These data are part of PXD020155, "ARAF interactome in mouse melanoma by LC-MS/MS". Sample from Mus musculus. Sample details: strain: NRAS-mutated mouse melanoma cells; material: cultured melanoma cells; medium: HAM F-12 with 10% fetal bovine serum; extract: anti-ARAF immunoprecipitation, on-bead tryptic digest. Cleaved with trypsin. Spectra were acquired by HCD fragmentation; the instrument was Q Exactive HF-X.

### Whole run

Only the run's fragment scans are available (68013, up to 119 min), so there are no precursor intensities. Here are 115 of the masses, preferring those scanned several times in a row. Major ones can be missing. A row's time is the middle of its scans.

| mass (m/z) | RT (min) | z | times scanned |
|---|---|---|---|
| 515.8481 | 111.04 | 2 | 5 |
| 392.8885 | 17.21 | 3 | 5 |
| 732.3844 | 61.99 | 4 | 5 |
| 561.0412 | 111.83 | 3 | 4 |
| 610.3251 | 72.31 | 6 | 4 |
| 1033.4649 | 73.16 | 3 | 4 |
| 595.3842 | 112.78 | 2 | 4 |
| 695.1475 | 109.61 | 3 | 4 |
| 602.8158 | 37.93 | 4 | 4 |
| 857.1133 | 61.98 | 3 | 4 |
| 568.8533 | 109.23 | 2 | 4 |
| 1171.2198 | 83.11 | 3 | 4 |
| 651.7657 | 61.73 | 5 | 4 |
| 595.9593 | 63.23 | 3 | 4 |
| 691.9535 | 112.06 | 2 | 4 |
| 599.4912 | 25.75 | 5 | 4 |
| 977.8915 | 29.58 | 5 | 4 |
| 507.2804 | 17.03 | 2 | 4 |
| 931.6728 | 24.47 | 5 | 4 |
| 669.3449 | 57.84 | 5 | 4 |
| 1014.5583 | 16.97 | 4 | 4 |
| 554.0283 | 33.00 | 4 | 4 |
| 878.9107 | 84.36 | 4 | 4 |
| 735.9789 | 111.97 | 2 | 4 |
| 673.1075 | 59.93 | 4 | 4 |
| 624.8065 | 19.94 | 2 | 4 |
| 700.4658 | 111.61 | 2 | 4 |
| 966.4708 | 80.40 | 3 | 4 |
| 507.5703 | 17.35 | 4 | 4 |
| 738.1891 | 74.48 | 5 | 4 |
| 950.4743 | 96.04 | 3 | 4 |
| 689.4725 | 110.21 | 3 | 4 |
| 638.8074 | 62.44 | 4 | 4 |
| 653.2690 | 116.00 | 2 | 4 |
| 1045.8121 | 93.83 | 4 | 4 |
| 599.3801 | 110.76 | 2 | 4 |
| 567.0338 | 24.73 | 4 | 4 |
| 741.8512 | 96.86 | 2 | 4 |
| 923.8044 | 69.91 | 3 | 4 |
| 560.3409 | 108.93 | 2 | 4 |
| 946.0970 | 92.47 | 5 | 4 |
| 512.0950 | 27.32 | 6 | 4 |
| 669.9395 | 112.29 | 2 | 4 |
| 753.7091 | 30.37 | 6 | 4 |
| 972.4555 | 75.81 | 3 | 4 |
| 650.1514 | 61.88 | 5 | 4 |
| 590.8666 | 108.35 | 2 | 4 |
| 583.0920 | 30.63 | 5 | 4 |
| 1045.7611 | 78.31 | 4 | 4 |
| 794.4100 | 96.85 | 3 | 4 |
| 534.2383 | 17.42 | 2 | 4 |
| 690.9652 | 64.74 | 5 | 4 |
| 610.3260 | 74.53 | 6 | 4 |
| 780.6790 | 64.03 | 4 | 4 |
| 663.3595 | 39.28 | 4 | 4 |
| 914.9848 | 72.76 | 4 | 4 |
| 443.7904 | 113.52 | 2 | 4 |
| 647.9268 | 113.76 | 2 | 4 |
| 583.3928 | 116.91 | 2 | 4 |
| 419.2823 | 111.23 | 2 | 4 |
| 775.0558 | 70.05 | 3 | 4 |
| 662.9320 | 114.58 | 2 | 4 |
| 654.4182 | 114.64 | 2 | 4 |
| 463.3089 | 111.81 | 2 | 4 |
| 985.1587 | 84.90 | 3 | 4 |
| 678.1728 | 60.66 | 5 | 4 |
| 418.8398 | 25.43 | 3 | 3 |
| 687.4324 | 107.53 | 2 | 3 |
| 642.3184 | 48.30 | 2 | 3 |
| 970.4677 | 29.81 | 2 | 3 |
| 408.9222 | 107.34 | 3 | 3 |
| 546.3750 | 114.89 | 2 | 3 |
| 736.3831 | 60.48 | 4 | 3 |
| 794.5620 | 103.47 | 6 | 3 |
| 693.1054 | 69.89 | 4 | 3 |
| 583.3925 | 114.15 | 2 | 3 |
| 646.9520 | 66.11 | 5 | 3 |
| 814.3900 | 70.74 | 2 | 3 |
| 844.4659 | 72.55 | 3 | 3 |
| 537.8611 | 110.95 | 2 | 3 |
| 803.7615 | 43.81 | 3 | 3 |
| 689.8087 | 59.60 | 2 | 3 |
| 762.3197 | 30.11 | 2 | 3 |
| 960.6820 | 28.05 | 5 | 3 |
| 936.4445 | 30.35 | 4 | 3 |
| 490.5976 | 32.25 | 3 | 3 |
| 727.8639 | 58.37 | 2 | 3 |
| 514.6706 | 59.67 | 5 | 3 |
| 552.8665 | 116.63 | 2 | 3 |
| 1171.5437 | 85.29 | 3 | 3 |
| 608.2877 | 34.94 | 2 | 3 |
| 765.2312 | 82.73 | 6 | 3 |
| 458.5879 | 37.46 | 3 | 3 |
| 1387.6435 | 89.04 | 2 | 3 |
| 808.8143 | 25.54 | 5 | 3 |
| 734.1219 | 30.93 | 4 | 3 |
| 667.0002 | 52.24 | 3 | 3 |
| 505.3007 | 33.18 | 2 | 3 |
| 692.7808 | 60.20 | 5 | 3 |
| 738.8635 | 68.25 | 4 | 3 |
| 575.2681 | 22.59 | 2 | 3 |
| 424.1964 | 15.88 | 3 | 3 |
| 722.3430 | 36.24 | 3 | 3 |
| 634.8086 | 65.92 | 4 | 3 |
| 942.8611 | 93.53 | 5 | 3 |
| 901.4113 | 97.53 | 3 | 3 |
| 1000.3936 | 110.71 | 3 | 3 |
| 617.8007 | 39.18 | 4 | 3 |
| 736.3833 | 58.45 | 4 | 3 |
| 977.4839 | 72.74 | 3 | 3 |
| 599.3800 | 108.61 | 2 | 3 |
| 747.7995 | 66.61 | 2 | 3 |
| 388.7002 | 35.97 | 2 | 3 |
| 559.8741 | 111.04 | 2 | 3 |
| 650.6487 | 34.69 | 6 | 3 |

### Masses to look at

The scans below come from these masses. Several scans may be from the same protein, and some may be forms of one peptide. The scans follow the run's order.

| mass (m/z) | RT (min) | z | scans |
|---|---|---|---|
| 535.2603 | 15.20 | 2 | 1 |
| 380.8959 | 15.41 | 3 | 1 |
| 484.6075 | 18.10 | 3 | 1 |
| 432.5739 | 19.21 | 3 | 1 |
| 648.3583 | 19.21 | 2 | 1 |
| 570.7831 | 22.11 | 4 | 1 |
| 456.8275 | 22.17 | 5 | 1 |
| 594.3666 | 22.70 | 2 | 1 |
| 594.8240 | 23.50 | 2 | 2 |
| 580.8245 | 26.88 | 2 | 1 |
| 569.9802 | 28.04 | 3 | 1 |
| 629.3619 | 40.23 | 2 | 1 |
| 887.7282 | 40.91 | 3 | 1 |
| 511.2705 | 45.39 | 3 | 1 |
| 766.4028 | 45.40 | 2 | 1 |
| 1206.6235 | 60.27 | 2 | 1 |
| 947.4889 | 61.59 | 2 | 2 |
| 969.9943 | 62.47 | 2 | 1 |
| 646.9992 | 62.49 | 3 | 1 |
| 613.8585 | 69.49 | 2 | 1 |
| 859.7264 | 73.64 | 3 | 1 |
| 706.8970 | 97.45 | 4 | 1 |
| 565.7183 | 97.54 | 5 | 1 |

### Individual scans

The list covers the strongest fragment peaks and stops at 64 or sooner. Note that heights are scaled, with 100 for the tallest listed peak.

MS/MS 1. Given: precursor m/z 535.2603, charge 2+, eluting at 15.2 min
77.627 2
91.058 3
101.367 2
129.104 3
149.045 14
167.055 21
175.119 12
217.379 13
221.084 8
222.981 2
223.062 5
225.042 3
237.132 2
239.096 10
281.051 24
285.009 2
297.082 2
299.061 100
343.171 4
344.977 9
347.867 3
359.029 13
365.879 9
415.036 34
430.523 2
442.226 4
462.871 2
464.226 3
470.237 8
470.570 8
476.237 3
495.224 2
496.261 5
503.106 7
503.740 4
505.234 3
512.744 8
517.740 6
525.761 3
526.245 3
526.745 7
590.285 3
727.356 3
First choice: GERHGSAAER (0.75)
Protein: Splicing factor 3B subunit 4 (Sf3b4, Q8QZY9), if the peptide is right
Assigned peaks: 175.12 -> y1 | 343.17 -> b3 | 442.23 -> y8++ | 526.25 -> p-H2O++ | 526.75 -> p-NH3++ | 590.29 -> y6 | 727.36 -> y7

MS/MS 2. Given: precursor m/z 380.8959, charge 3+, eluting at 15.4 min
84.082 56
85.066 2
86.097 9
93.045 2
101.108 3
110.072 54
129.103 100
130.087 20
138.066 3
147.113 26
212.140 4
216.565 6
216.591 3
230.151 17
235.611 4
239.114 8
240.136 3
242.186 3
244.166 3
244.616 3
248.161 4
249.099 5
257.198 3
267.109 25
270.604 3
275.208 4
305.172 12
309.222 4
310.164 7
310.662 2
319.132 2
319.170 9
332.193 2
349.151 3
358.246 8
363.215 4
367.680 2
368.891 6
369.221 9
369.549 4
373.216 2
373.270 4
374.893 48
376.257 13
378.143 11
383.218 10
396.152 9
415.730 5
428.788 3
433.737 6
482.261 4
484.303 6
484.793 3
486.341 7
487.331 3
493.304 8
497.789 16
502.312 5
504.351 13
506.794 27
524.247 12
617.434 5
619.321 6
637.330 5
First choice: HETAKVVTKK (0.99)
Protein: Gag-Pol polyprotein (gag-pro-pol, G4V4Z1)
Assigned peaks: 84.08 -> immonium K-NH3 | 101.11 -> immonium K | 110.07 -> immonium H | 129.10 -> y1-H2O | 130.09 -> y1-NH3 | 147.11 -> y1 | 239.11 -> a2 | 249.10 -> b2-H2O | 257.20 -> y2-H2O | 267.11 -> b2 | 275.21 -> y2 | 358.25 -> y3-H2O | 374.89 -> p-H2O+++ | 376.26 -> y3 | 383.22 -> b7++ | 428.79 -> y8-H2O++ | 433.74 -> b8++ | 493.30 -> y9-H2O++ | 497.79 -> b9++ | 502.31 -> y9++

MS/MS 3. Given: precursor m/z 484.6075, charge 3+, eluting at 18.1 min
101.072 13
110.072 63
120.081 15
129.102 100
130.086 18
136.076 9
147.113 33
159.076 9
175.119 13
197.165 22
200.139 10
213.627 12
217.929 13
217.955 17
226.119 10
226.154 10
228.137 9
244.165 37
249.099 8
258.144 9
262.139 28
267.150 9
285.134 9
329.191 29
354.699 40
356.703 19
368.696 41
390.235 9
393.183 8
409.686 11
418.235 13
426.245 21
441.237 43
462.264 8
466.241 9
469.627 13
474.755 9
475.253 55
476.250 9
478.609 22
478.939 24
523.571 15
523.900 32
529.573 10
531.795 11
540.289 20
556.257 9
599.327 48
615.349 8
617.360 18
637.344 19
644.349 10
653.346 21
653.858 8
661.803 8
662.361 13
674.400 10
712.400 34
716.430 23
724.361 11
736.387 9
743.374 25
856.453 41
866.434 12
First choice: RAVQSGHVNLKDK (0.99)
Protein: Transcription initiation factor TFIID subunit 7 (Taf7, Q9R1C0)
Assigned peaks: 101.07 -> immonium Q | 110.07 -> immonium H | 129.10 -> y1-H2O | 130.09 -> y1-NH3 | 147.11 -> y1 | 228.14 -> b4++ | 262.14 -> y2 | 368.70 -> b7++ | 390.24 -> y3 | 418.24 -> b8++ | 466.24 -> b9-H2O++ | 475.25 -> b9++ | 478.61 -> p-H2O+++ | 478.94 -> p-NH3+++ | 531.80 -> b10++ | 599.33 -> b6 | 617.36 -> y5 | 644.35 -> b12-H2O++ | 653.35 -> b12++ | 716.43 -> y6 | 736.39 -> b7

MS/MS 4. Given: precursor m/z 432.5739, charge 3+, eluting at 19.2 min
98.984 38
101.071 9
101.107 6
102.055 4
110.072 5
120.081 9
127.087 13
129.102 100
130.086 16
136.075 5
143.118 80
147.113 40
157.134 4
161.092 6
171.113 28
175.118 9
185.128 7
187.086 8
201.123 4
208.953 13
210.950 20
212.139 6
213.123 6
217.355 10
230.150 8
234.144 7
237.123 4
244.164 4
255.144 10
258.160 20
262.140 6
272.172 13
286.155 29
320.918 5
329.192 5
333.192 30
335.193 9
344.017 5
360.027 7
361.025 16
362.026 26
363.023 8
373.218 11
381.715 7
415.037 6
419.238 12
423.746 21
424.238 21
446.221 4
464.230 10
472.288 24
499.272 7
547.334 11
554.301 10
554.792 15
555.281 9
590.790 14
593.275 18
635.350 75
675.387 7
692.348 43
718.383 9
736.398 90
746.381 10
First choice: AVQSGHVNLKDK (0.90)
Protein: Transcription initiation factor TFIID subunit 7 (Taf7, Q9R1C0)
Assigned peaks: 101.07 -> immonium Q | 101.11 -> immonium K | 110.07 -> immonium H | 129.10 -> y1-H2O | 130.09 -> y1-NH3 | 143.12 -> a2 | 147.11 -> y1 | 171.11 -> b2 | 262.14 -> y2 | 499.27 -> y9++ | 554.30 -> y10-H2O++ | 554.79 -> y10-NH3++

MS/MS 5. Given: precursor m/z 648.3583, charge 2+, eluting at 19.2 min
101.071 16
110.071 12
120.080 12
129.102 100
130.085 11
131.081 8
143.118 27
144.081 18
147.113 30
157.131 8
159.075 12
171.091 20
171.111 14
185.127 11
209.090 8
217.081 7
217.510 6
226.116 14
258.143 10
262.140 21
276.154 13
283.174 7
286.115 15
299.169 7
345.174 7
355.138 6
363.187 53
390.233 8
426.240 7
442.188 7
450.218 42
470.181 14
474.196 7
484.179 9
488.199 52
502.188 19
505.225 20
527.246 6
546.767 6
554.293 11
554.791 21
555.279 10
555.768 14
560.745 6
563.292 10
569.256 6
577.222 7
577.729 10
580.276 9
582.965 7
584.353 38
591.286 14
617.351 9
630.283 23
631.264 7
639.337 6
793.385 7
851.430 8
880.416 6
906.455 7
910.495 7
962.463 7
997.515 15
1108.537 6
The same neutral mass as scan 4, in a different charge state and at about the same time. The peaks in common include that scan's b2, y1 and y2.
First choice: AVQSGHVNLKDK (0.99)
Protein: Transcription initiation factor TFIID subunit 7 (Taf7, Q9R1C0)
Assigned peaks: 101.07 -> immonium Q | 110.07 -> immonium H | 129.10 -> y1-H2O | 130.09 -> y1-NH3 | 143.12 -> a2 | 147.11 -> y1 | 171.11 -> b2 | 262.14 -> y2 | 299.17 -> b3 | 390.23 -> y3 | 554.29 -> y10-H2O++ | 554.79 -> y10-NH3++ | 563.29 -> y10++ | 580.28 -> b6 | 617.35 -> y5 | 639.34 -> p-H2O++ | 793.39 -> b8 | 906.46 -> b9 | 910.50 -> y8 | 997.52 -> y9

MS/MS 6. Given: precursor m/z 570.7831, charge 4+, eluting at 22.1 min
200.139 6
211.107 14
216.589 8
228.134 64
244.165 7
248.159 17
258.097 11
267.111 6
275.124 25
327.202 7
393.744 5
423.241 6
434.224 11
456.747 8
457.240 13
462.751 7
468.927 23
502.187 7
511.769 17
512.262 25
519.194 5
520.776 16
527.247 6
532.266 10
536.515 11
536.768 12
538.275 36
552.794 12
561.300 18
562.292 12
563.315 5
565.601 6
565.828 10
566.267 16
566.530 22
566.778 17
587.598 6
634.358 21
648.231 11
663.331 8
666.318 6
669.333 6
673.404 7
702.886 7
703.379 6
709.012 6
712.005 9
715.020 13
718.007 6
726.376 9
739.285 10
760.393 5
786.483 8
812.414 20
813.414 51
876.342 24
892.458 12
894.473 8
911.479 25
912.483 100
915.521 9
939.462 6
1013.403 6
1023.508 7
First choice: HHEDEIDHHSKEIERLQK (0.99)
Protein: ATPase inhibitor, mitochondrial (Atp5if1, O35143)
Assigned peaks: 275.12 -> b2 | 393.74 -> y6++ | 423.24 -> y10+++ | 468.93 -> y11+++ | 519.19 -> b4 | 536.52 -> y17++++ | 536.77 -> y17++++ M+1 | 565.83 -> y9++ | 566.53 -> p-NH3++++ | 566.78 -> p-NH3++++ M+1 | 634.36 -> y10++ | 648.23 -> b5 | 673.40 -> y5 | 702.89 -> y11++ | 712.01 -> b17+++ | 715.02 -> y17+++ | 760.39 -> y12++ | 786.48 -> y6 | 876.34 -> b7 | 915.52 -> y7 | 1013.40 -> b8

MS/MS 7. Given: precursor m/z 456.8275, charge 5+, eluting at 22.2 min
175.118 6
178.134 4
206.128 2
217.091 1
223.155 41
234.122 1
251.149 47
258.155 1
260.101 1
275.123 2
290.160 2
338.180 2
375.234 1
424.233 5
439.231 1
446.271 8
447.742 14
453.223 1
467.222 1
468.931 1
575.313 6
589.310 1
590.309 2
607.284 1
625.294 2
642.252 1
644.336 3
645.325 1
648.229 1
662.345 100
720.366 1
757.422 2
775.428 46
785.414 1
Same neutral mass as scan 6, in a different charge state and at about the same time. Shared peaks include scan 6's b2, b5 and y11+++.
First choice: HHEDEIDHHSKEIERLQK (0.60)
Protein: ATPase inhibitor, mitochondrial (Atp5if1, O35143), if the peptide is right
Assigned peaks: 260.10 -> b4++ | 275.12 -> b2 | 453.22 -> p-H2O^5 | 468.93 -> y11+++ | 648.23 -> b5
Further peaks fit a co-eluting peptide: HLSEASIR (2+), giving 175.12 -> y1 | 251.15 -> b2 | 338.18 -> b3 | 375.23 -> y3 | 446.27 -> y4 | 467.22 -> b4 | 575.31 -> y5 | 625.29 -> b6 | 662.35 -> y6 | 775.43 -> y7

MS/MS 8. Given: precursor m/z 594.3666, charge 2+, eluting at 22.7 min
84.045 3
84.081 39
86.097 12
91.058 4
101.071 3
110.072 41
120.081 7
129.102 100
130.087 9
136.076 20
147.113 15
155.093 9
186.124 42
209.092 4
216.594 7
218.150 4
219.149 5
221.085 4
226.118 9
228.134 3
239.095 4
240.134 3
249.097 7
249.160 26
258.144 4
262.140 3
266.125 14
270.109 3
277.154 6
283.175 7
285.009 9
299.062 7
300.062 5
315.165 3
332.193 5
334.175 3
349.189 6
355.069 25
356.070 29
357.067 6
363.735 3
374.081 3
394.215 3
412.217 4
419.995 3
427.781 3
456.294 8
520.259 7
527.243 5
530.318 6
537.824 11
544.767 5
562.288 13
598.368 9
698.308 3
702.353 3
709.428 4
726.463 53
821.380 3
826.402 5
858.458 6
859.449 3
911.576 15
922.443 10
First choice: LYGKPIRVNK (0.99)
Protein: Splicing factor 3B subunit 4 (Sf3b4, Q8QZY9)
Assigned peaks: 84.08 -> immonium K-NH3 | 86.10 -> immonium L/I | 129.10 -> y1-H2O | 130.09 -> y1-NH3 | 136.08 -> immonium Y | 147.11 -> y1 | 249.16 -> a2 | 277.15 -> b2 | 283.18 -> int(GKP) | 334.18 -> b3 | 349.19 -> int(YGK) | 363.74 -> y6++ | 427.78 -> y7++ | 456.29 -> y8++ | 537.82 -> y9++ | 709.43 -> y6-NH3 | 726.46 -> y6 | 911.58 -> y8

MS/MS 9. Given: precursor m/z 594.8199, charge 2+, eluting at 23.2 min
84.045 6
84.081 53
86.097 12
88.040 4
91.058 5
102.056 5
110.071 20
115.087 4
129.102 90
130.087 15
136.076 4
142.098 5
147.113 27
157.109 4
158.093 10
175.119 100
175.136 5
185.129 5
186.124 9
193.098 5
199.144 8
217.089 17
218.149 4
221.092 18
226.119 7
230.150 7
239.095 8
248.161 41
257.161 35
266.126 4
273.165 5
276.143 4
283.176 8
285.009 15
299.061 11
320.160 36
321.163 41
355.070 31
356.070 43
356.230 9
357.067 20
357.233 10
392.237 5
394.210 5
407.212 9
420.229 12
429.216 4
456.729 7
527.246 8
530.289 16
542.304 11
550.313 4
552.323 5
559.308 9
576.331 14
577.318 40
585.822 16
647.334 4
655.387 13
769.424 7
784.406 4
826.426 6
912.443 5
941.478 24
First choice: SRNALLNGDTK (0.99)
Protein: BTB/POZ domain-containing protein 9 (Btbd9, Q8C726)
Assigned peaks: 84.08 -> immonium K-NH3 | 86.10 -> immonium L/I | 88.04 -> immonium D | 129.10 -> y1-H2O | 130.09 -> y1-NH3 | 147.11 -> y1 | 230.15 -> y2-H2O | 248.16 -> y2 | 429.22 -> b4 | 542.30 -> b5 | 585.82 -> p-H2O++ | 647.33 -> y6 | 655.39 -> b6 | 769.42 -> b7 | 941.48 -> b9

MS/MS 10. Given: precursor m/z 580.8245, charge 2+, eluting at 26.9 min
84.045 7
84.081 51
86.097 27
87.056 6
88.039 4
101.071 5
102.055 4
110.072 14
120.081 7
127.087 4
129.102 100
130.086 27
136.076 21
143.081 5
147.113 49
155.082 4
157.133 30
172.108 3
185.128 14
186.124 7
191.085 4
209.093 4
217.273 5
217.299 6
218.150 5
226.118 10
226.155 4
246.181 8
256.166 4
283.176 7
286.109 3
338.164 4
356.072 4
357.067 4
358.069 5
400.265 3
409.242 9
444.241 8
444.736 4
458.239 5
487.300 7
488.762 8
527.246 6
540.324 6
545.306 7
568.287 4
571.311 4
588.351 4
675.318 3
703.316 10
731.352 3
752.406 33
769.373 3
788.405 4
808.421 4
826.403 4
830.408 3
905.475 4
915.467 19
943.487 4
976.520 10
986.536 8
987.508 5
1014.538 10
First choice: ALAQRPDYVK (0.99)
Protein: Anaphase-promoting complex subunit 7 (Anapc7, Q9WVM3)
Assigned peaks: 84.05 -> immonium Q-NH3 | 84.08 -> immonium K-NH3 | 86.10 -> immonium L/I | 88.04 -> immonium D | 101.07 -> immonium Q | 129.10 -> y1-H2O | 130.09 -> y1-NH3 | 136.08 -> immonium Y | 147.11 -> y1 | 157.13 -> a2 | 185.13 -> b2 | 246.18 -> y2 | 256.17 -> b3 | 409.24 -> y3 | 444.24 -> y7-H2O++ | 444.74 -> y7-NH3++ | 458.24 -> b8++ | 488.76 -> y8++ | 540.32 -> b5 | 545.31 -> y9++ | 752.41 -> b7 | 905.48 -> y7 | 915.47 -> b8 | 976.52 -> y8 | 986.54 -> a9 | 1014.54 -> b9

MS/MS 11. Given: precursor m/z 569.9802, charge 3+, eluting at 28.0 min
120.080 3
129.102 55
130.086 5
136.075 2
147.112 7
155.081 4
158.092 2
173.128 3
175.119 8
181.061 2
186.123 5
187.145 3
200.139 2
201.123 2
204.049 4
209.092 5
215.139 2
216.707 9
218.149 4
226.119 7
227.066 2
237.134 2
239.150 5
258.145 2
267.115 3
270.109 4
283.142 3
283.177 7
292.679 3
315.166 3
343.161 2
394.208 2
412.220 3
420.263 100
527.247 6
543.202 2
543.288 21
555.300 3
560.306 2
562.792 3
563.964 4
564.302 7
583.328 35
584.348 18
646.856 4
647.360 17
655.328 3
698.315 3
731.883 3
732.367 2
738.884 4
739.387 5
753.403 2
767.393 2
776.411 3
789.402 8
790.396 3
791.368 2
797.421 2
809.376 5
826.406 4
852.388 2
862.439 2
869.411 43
First choice: LTGRDPNDVRPIQAR (0.90)
Protein: Pinin (Pnn, O35691)
Assigned peaks: 158.09 -> y1-NH3 | 175.12 -> y1 | 187.15 -> a2 | 215.14 -> b2 | 292.68 -> y5++ | 420.26 -> y7++ | 543.29 -> b5 | 562.79 -> b10++ | 564.30 -> p-NH3+++ | 583.33 -> y10++ | 584.35 -> y5 | 731.88 -> b13++ | 738.88 -> y13-NH3++ | 739.39 -> y13-NH3++ M+1 | 789.40 -> y14-NH3++ | 852.39 -> b8-NH3 | 869.41 -> b8

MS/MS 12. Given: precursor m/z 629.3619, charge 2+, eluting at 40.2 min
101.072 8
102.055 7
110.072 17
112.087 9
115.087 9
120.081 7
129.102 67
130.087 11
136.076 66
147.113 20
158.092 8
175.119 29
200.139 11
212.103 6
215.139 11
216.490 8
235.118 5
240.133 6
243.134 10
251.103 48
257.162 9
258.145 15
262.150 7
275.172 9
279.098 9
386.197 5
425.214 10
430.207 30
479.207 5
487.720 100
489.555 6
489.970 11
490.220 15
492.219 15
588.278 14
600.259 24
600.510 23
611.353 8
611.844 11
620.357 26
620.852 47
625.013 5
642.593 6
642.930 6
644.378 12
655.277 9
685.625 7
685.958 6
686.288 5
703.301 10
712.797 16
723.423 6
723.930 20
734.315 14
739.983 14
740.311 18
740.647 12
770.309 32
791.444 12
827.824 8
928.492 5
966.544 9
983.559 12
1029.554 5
First choice: QTELRLLEQK (0.60)
Protein: Pinin (Pnn, O35691), if the peptide is right
Assigned peaks: 101.07 -> a1 | 102.06 -> immonium E | 112.09 -> immonium R-NH3 | 129.10 -> y1-H2O | 130.09 -> y1-NH3 | 147.11 -> y1 | 212.10 -> b2-H2O | 257.16 -> y2-H2O | 258.15 -> y2-NH3 | 275.17 -> y2 | 386.20 -> y3-H2O | 620.36 -> p-H2O++ | 620.85 -> p-NH3++ | 723.42 -> b6-H2O | 966.54 -> b8-NH3 | 983.56 -> b8

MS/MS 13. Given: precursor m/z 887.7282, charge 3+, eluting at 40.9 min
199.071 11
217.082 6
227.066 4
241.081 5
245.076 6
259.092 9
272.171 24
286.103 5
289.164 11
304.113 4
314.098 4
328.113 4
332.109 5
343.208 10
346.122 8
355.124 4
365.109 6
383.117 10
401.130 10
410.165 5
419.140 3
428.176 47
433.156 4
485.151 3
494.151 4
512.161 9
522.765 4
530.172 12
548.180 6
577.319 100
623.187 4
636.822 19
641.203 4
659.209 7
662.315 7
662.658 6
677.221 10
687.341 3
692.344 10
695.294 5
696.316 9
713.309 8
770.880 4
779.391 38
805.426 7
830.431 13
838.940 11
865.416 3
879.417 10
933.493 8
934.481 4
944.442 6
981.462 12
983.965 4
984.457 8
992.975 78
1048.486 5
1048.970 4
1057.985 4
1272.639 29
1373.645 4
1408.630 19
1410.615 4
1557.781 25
First choice: EDSSEEPGTGDPSTPNQQLDPHAPR (0.99)
Protein: BTB/POZ domain-containing protein 9 (Btbd9, Q8C726)
Assigned peaks: 217.08 -> a2 | 227.07 -> b2-H2O | 241.08 -> int(EE-H2O) | 245.08 -> b2 | 259.09 -> int(EE) | 272.17 -> y2 | 289.16 -> y5++ | 304.11 -> a3 | 314.10 -> b3-H2O | 328.11 -> int(SEE-H2O) | 332.11 -> b3 | 343.21 -> y3 | 346.12 -> int(SEE) | 401.13 -> b4-H2O | 419.14 -> b4 | 428.18 -> int(PGTGD) | 433.16 -> int(SSEE) | 522.77 -> y9-NH3++ | 530.17 -> b5-H2O | 548.18 -> b5 | 577.32 -> y5 | 636.82 -> y11++ | 659.21 -> b6-H2O | 677.22 -> b6 | 687.34 -> y12++ | 692.34 -> y6 | 770.88 -> y14-NH3++ | 779.39 -> y14++ | 805.43 -> y7 | 865.42 -> y16++ | 933.49 -> y8 | 944.44 -> y18++ | 983.97 -> y19-H2O++ | 984.46 -> y19-NH3++ | 992.98 -> y19++ | 1048.49 -> y20-H2O++ | 1048.97 -> y20-NH3++ | 1272.64 -> y11 | 1557.78 -> y14

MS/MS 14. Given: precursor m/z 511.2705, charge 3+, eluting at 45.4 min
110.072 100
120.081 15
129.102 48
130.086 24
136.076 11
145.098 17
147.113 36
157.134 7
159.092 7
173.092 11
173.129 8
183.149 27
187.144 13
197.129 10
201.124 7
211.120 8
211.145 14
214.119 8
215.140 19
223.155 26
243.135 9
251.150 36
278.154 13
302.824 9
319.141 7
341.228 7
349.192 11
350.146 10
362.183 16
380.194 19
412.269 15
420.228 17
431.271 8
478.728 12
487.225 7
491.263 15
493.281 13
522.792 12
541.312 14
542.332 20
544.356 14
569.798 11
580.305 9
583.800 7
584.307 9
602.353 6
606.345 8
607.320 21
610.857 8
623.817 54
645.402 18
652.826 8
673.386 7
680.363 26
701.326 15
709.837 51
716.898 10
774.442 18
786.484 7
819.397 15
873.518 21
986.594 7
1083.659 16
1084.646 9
First choice: ATISDEEIERQLK (0.99)
Protein: Charged multivesicular body protein 2b (Chmp2b, Q8BJF9)
Assigned peaks: 129.10 -> y1-H2O | 130.09 -> y1-NH3 | 145.10 -> a2 | 147.11 -> y1 | 173.09 -> b2 | 522.79 -> y8++ | 544.36 -> y4 | 580.31 -> y9++ | 623.82 -> y10++ | 680.36 -> y11++ | 786.48 -> y6
Further peaks fit a co-eluting peptide: HLEINPDHPIVETLRQK (4+), giving 251.15 -> b2 | 380.19 -> b3 | 431.27 -> y3 | 493.28 -> b4 | 607.32 -> b5 | 645.40 -> y5 | 819.40 -> b7 | 873.52 -> y7 | 986.59 -> y8 | 1083.66 -> y9

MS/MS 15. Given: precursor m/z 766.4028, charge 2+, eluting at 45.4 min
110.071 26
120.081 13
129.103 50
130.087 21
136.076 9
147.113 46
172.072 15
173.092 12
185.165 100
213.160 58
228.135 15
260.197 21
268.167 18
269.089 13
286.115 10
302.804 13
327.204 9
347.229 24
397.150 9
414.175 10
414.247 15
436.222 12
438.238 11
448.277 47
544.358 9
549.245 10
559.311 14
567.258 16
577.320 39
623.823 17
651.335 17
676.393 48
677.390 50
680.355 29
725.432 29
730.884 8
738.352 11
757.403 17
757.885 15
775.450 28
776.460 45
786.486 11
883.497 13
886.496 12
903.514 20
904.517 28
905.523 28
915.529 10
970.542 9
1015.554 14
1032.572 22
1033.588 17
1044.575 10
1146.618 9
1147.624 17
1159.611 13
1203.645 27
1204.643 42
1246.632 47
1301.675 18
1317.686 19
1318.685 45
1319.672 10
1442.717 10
Same neutral mass as scan 14, at another charge and at about the same time. Shared peaks include that scan's b2, y1, y4, y6, y10++ and y11++.
First choice: ATISDEEIERQLK (0.99)
Protein: Charged multivesicular body protein 2b (Chmp2b, Q8BJF9)
Assigned peaks: 129.10 -> y1-H2O | 130.09 -> y1-NH3 | 147.11 -> y1 | 173.09 -> b2 | 260.20 -> y2 | 268.17 -> b3-H2O | 544.36 -> y4 | 623.82 -> y10++ | 680.36 -> y11++ | 730.88 -> y12++ | 757.40 -> p-H2O++ | 757.89 -> p-NH3++ | 786.49 -> y6 | 915.53 -> y7 | 1044.58 -> y8 | 1159.61 -> y9 | 1246.63 -> y10
Further peaks fit a co-eluting peptide: VLNGNQQVVETSLK (2+), giving 213.16 -> b2 | 327.20 -> b3 | 347.23 -> y3 | 448.28 -> y4 | 577.32 -> y5 | 676.39 -> y6 | 903.51 -> y8

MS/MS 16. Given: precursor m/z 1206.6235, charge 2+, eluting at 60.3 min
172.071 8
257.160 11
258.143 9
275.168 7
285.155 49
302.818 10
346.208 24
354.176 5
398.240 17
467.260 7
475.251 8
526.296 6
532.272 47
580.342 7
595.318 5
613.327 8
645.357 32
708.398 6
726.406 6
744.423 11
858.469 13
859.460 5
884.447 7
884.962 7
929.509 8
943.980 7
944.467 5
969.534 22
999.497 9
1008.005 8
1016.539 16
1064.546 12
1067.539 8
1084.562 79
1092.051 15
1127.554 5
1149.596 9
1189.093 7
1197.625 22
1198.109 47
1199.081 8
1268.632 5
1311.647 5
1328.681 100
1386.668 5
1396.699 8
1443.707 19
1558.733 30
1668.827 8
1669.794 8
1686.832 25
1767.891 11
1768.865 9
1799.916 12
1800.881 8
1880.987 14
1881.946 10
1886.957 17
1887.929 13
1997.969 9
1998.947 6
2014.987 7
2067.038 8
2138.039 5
First choice: NGLIQSLKDDPSQSANVLGEAQK (0.75)
Assigned peaks: 172.07 -> b2 | 257.16 -> a3 | 258.14 -> y2-NH3 | 275.17 -> y2 | 285.16 -> b3 | 346.21 -> y3 | 398.24 -> b4 | 475.25 -> y4 | 526.30 -> b5 | 532.27 -> y5 | 595.32 -> b6-H2O | 613.33 -> b6 | 645.36 -> y6 | 708.40 -> b7-H2O | 726.41 -> b7 | 744.42 -> y7 | 858.47 -> y8 | 884.45 -> b17++ | 929.51 -> y9 | 943.98 -> y18++ | 969.53 -> b9 | 999.50 -> y10-NH3 | 1008.01 -> y19++ | 1016.54 -> y10 | 1064.55 -> y20++ | 1067.54 -> b10-NH3 | 1084.56 -> b10 | 1127.55 -> y11-NH3 | 1149.60 -> y22++ | 1197.63 -> p-H2O++ | 1198.11 -> p-NH3++ | 1268.63 -> b12 | 1311.65 -> y13-NH3 | 1328.68 -> y13 | 1396.70 -> b13 | 1443.71 -> y14 | 1558.73 -> y15 | 1668.83 -> b16 | 1669.79 -> y16-NH3 | 1686.83 -> y16 | 1767.89 -> b17 | 1799.92 -> y17 | 1880.99 -> b18 | 1886.96 -> y18 | 1997.97 -> y19-NH3 | 2014.99 -> y19 | 2067.04 -> b20

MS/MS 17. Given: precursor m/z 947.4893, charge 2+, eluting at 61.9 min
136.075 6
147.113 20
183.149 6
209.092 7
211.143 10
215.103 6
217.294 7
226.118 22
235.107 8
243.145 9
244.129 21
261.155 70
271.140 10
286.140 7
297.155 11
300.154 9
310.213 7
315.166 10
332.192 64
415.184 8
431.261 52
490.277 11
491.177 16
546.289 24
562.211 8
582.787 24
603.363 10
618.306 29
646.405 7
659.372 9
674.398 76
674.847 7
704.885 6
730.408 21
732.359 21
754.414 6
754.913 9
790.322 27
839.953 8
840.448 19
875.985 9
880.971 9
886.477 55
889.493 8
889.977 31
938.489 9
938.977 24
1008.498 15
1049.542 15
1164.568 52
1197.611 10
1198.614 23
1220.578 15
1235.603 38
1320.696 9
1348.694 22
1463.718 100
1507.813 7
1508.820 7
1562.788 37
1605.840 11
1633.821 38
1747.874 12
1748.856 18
First choice: AYVRLAPDYDALDVANK (0.99)
Protein: Large ribosomal subunit protein uL23 (Rpl23a, P62751)
Assigned peaks: 136.08 -> immonium Y | 147.11 -> y1 | 215.10 -> int(DV) | 235.11 -> b2 | 243.15 -> y2-H2O | 244.13 -> y2-NH3 | 261.16 -> y2 | 286.14 -> int(DVA) | 300.15 -> int(DAL) | 315.17 -> y3-NH3 | 332.19 -> y3 | 415.18 -> int(DALD) | 431.26 -> y4 | 490.28 -> b4 | 491.18 -> int(PDYD) | 546.29 -> y5 | 562.21 -> int(PDYDA) | 582.79 -> b10++ | 603.36 -> b5 | 618.31 -> b11++ | 646.41 -> a6 | 659.37 -> y6 | 674.40 -> b6 | 674.85 -> b12++ | 730.41 -> y7 | 732.36 -> b13++ | 886.48 -> b8 | 938.49 -> p-H2O++ | 938.98 -> p-NH3++ | 1008.50 -> y9 | 1049.54 -> b9 | 1164.57 -> b10 | 1220.58 -> y11 | 1235.60 -> b11 | 1320.70 -> a12 | 1348.69 -> b12 | 1463.72 -> b13 | 1562.79 -> b14 | 1633.82 -> b15 | 1747.87 -> b16

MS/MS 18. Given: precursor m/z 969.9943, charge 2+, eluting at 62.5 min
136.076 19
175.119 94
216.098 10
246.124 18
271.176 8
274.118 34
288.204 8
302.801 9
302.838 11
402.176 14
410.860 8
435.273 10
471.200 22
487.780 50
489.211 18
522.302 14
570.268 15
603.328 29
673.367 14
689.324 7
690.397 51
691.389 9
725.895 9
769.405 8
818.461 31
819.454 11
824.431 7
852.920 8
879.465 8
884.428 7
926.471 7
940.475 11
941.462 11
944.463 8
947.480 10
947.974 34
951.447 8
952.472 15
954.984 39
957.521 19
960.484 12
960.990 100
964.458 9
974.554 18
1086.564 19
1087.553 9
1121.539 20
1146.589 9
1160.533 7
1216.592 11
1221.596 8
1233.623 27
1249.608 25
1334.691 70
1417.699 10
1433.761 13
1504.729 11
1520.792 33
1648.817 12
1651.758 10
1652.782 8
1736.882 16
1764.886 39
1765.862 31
First choice: SWQSVTFERQPASFIR (0.99)
Protein: BTB/POZ domain-containing protein 9 (Btbd9, Q8C726)
Assigned peaks: 175.12 -> y1 | 216.10 -> int(QS) | 246.12 -> a2 | 271.18 -> y2-NH3 | 274.12 -> b2 | 288.20 -> y2 | 402.18 -> b3 | 435.27 -> y3 | 471.20 -> b4-H2O | 487.78 -> y8++ | 489.21 -> b4 | 522.30 -> y4 | 570.27 -> b5-H2O | 673.37 -> y6-NH3 | 689.32 -> b6 | 690.40 -> y6 | 725.90 -> y12++ | 769.41 -> y13++ | 818.46 -> y7 | 824.43 -> y14-H2O++ | 926.47 -> y15++ | 957.52 -> y8-NH3 | 960.99 -> p-H2O++ | 974.55 -> y8 | 1086.56 -> y9-NH3 | 1121.54 -> b9 | 1221.60 -> a10 | 1233.62 -> y10-NH3 | 1249.61 -> b10 | 1334.69 -> y11-NH3 | 1417.70 -> b12 | 1433.76 -> y12-NH3 | 1504.73 -> b13 | 1520.79 -> y13-NH3 | 1648.82 -> y14-NH3 | 1651.76 -> b14 | 1736.88 -> a15 | 1764.89 -> b15

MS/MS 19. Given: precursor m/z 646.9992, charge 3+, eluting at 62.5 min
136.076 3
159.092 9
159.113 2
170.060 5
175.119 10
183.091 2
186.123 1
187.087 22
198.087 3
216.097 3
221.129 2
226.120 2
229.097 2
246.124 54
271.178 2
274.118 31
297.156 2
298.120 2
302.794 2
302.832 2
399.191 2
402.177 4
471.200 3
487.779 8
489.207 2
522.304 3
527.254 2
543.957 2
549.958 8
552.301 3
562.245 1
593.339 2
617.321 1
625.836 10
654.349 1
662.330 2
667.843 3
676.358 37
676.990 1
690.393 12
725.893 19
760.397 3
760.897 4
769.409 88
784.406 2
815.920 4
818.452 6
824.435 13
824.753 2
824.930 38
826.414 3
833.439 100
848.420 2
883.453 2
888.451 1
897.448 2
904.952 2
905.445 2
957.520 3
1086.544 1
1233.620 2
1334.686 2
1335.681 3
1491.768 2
The same neutral mass as scan 18, at another charge and at about the same time. The peaks in common include that scan's b4, y1, y4, y6, y7, y8++, y12++ and y13++.
First choice: SWQSVTFERQPASFIR (0.99)
Protein: BTB/POZ domain-containing protein 9 (Btbd9, Q8C726)
Assigned peaks: 159.09 -> immonium W | 175.12 -> y1 | 198.09 -> int(QS-H2O) | 216.10 -> int(QS) | 226.12 -> int(QP) | 246.12 -> a2 | 271.18 -> y2-NH3 | 274.12 -> b2 | 297.16 -> int(QPA) | 402.18 -> b3 | 471.20 -> b4-H2O | 487.78 -> y8++ | 489.21 -> b4 | 522.30 -> y4 | 552.30 -> y9++ | 593.34 -> y5 | 617.32 -> y10-NH3++ | 625.84 -> y10++ | 667.84 -> y11-NH3++ | 676.36 -> y11++ | 690.39 -> y6 | 725.89 -> y12++ | 760.40 -> y13-H2O++ | 760.90 -> y13-NH3++ | 769.41 -> y13++ | 818.45 -> y7 | 824.44 -> y14-H2O++ | 824.93 -> y14-NH3++ | 833.44 -> y14++ | 957.52 -> y8-NH3 | 1334.69 -> y11-NH3 | 1335.68 -> y11-NH3 M+1

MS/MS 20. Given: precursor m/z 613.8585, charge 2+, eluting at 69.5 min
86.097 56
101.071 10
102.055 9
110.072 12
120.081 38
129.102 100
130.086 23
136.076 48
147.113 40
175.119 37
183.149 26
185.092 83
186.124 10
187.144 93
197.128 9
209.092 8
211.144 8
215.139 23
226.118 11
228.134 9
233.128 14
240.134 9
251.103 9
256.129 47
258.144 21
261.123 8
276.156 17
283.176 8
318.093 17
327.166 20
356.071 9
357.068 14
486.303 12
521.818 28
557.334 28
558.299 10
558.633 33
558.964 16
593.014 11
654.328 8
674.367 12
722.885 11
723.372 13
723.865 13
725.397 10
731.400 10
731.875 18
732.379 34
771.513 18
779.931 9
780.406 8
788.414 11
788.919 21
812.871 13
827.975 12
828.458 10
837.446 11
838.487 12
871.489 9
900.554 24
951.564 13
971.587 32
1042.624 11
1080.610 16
First choice: (ac)-AAAAELRLLEK (0.99)
Protein: Eukaryotic translation elongation factor 1 epsilon-1 (Eef1e1, Q9D1M4)
Assigned peaks: 86.10 -> immonium L/I | 102.06 -> immonium E | 129.10 -> y1-H2O | 130.09 -> y1-NH3 | 147.11 -> y1 | 185.09 -> b2 | 228.13 -> a3 | 256.13 -> b3 | 258.14 -> y2-H2O | 276.16 -> y2 | 327.17 -> b4 | 486.30 -> y8++ | 521.82 -> y9++ | 557.33 -> y10++ | 725.40 -> b7 | 771.51 -> y6 | 838.49 -> b8 | 900.55 -> y7 | 951.56 -> b9 | 971.59 -> y8 | 1042.62 -> y9 | 1080.61 -> b10

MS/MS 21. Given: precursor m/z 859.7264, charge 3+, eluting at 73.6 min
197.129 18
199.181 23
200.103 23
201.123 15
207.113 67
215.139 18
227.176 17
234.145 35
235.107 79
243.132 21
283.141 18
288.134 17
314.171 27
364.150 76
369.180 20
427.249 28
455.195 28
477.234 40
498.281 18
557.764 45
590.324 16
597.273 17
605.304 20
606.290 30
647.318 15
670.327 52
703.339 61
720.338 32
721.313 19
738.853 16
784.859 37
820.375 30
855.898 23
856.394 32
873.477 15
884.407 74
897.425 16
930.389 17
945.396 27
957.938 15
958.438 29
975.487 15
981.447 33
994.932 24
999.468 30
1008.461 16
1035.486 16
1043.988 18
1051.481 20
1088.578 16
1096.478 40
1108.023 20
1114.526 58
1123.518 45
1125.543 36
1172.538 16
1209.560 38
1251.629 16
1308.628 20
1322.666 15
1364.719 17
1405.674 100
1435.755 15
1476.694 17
First choice: not identified

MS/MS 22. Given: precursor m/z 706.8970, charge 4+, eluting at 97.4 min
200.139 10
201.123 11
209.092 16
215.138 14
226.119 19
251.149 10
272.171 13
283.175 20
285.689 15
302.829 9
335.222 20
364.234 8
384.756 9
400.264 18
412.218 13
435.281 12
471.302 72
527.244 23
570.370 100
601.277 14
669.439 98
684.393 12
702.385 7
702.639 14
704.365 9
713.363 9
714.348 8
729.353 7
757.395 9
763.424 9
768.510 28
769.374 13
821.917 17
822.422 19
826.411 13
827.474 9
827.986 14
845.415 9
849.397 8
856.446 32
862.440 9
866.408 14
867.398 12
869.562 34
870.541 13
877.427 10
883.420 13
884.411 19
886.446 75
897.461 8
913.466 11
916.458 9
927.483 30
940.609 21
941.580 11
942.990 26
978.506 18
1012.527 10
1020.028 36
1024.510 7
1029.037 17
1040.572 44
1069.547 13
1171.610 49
First choice: SILRVDGDALMKDVEEIATVVVAKPR (0.99)
Protein: Protein LLP homolog (Llph, Q9D945)
Assigned peaks: 200.14 -> int(AK) | 201.12 -> b2 | 272.17 -> y2 | 285.69 -> y5++ | 335.22 -> y6++ | 384.76 -> y7++ | 400.26 -> y3 | 435.28 -> y8++ | 471.30 -> y4 | 570.37 -> y5 | 669.44 -> y6 | 684.39 -> b6 | 702.39 -> p-H2O++++ | 702.64 -> p-NH3++++ | 757.40 -> b14++ | 763.42 -> y14++ | 768.51 -> y7 | 821.92 -> b15++ | 822.42 -> b15++ M+1 | 827.47 -> y15++ | 856.45 -> b8 | 869.56 -> y8 | 886.45 -> b16++ | 927.48 -> b9 | 942.99 -> b17++ | 978.51 -> b18++ | 1020.03 -> b19-H2O++ | 1029.04 -> b19++ | 1040.57 -> b10 | 1069.55 -> b20-H2O++ | 1171.61 -> b11

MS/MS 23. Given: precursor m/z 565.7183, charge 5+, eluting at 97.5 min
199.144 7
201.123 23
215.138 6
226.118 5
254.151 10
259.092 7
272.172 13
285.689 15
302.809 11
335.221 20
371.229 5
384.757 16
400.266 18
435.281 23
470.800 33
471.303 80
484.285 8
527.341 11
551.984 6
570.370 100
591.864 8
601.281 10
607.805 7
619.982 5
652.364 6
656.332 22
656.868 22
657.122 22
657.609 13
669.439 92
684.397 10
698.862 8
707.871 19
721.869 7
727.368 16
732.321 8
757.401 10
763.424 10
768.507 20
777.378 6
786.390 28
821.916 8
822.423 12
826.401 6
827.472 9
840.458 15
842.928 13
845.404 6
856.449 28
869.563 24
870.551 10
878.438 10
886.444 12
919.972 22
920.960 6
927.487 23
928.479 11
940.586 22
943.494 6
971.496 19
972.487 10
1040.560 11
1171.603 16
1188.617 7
Same neutral mass as scan 22, at another charge and at about the same time. Recurring here: that scan's y6, y6++, y7, y7++, y8, y8++, y14++ and y15++.
First choice: SILRVDGDALMKDVEEIATVVVAKPR (0.99)
Protein: Protein LLP homolog (Llph, Q9D945)
Assigned peaks: 199.14 -> int(VV) | 201.12 -> b2 | 259.09 -> int(EE) | 272.17 -> y2 | 285.69 -> y5++ | 335.22 -> y6++ | 371.23 -> int(ATVV) | 384.76 -> y7++ | 400.27 -> y3 | 435.28 -> y8++ | 470.80 -> y9++ | 471.30 -> y4 | 484.29 -> int(LRVD) | 527.34 -> y10++ | 551.98 -> y15+++ | 570.37 -> y5 | 591.86 -> y11++ | 669.44 -> y6 | 684.40 -> b6 | 698.86 -> b13-H2O++ | 707.87 -> b13++ | 757.40 -> b14++ | 763.42 -> y14++ | 768.51 -> y7 | 821.92 -> b15++ | 822.42 -> b15++ M+1 | 827.47 -> y15++ | 856.45 -> b8 | 869.56 -> y8 | 886.44 -> b16++ | 927.49 -> b9 | 940.59 -> y9 | 1040.56 -> b10 | 1171.60 -> b11

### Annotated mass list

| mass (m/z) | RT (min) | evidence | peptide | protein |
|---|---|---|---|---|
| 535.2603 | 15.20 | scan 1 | GERHGSAAER (uncertain) | Sf3b4, if the peptide is right |
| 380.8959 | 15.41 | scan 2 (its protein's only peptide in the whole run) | HETAKVVTKK | gag-pro-pol (rests on one peptide) |
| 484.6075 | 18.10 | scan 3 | RAVQSGHVNLKDK | Taf7 |
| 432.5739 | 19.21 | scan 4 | AVQSGHVNLKDK | Taf7 |
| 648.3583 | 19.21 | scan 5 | AVQSGHVNLKDK | Taf7 |
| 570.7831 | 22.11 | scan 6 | HHEDEIDHHSKEIERLQK | Atp5if1 |
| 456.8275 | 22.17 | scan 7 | HHEDEIDHHSKEIERLQK (uncertain) | Atp5if1, if the peptide is right |
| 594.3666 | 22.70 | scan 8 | LYGKPIRVNK | Sf3b4 |
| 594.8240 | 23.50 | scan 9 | SRNALLNGDTK | Btbd9 |
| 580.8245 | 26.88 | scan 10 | ALAQRPDYVK | Anapc7 |
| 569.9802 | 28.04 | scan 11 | LTGRDPNDVRPIQAR | Pnn |
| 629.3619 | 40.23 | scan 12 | QTELRLLEQK (uncertain) | Pnn, if the peptide is right |
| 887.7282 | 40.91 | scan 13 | EDSSEEPGTGDPSTPNQQLDPHAPR | Btbd9 |
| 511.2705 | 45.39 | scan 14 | ATISDEEIERQLK | Chmp2b |
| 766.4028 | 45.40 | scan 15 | ATISDEEIERQLK | Chmp2b |
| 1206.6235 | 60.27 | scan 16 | NGLIQSLKDDPSQSANVLGEAQK (uncertain) | - |
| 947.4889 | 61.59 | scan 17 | AYVRLAPDYDALDVANK | Rpl23a |
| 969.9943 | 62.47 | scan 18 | SWQSVTFERQPASFIR | Btbd9 |
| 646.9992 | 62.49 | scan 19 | SWQSVTFERQPASFIR | Btbd9 |
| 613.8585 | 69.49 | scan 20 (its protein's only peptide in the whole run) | (ac)-AAAAELRLLEK | Eef1e1 (rests on one peptide) |
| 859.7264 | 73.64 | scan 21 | unknown | - |
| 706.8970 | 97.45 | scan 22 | SILRVDGDALMKDVEEIATVVVAKPR | Llph |
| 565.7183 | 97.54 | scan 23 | SILRVDGDALMKDVEEIATVVVAKPR | Llph |

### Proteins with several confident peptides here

- Scans 3, 4 and 5: 2 peptides of Transcription initiation factor TFIID subunit 7 (Taf7, Q9R1C0). These scans cover residues 30-42 of its 341 residues.
- Scans 9, 13, 18 and 19: 3 peptides of BTB/POZ domain-containing protein 9 (Btbd9, Q8C726). These scans cover residues 443-453, 522-537 and 565-589 of its 612 residues.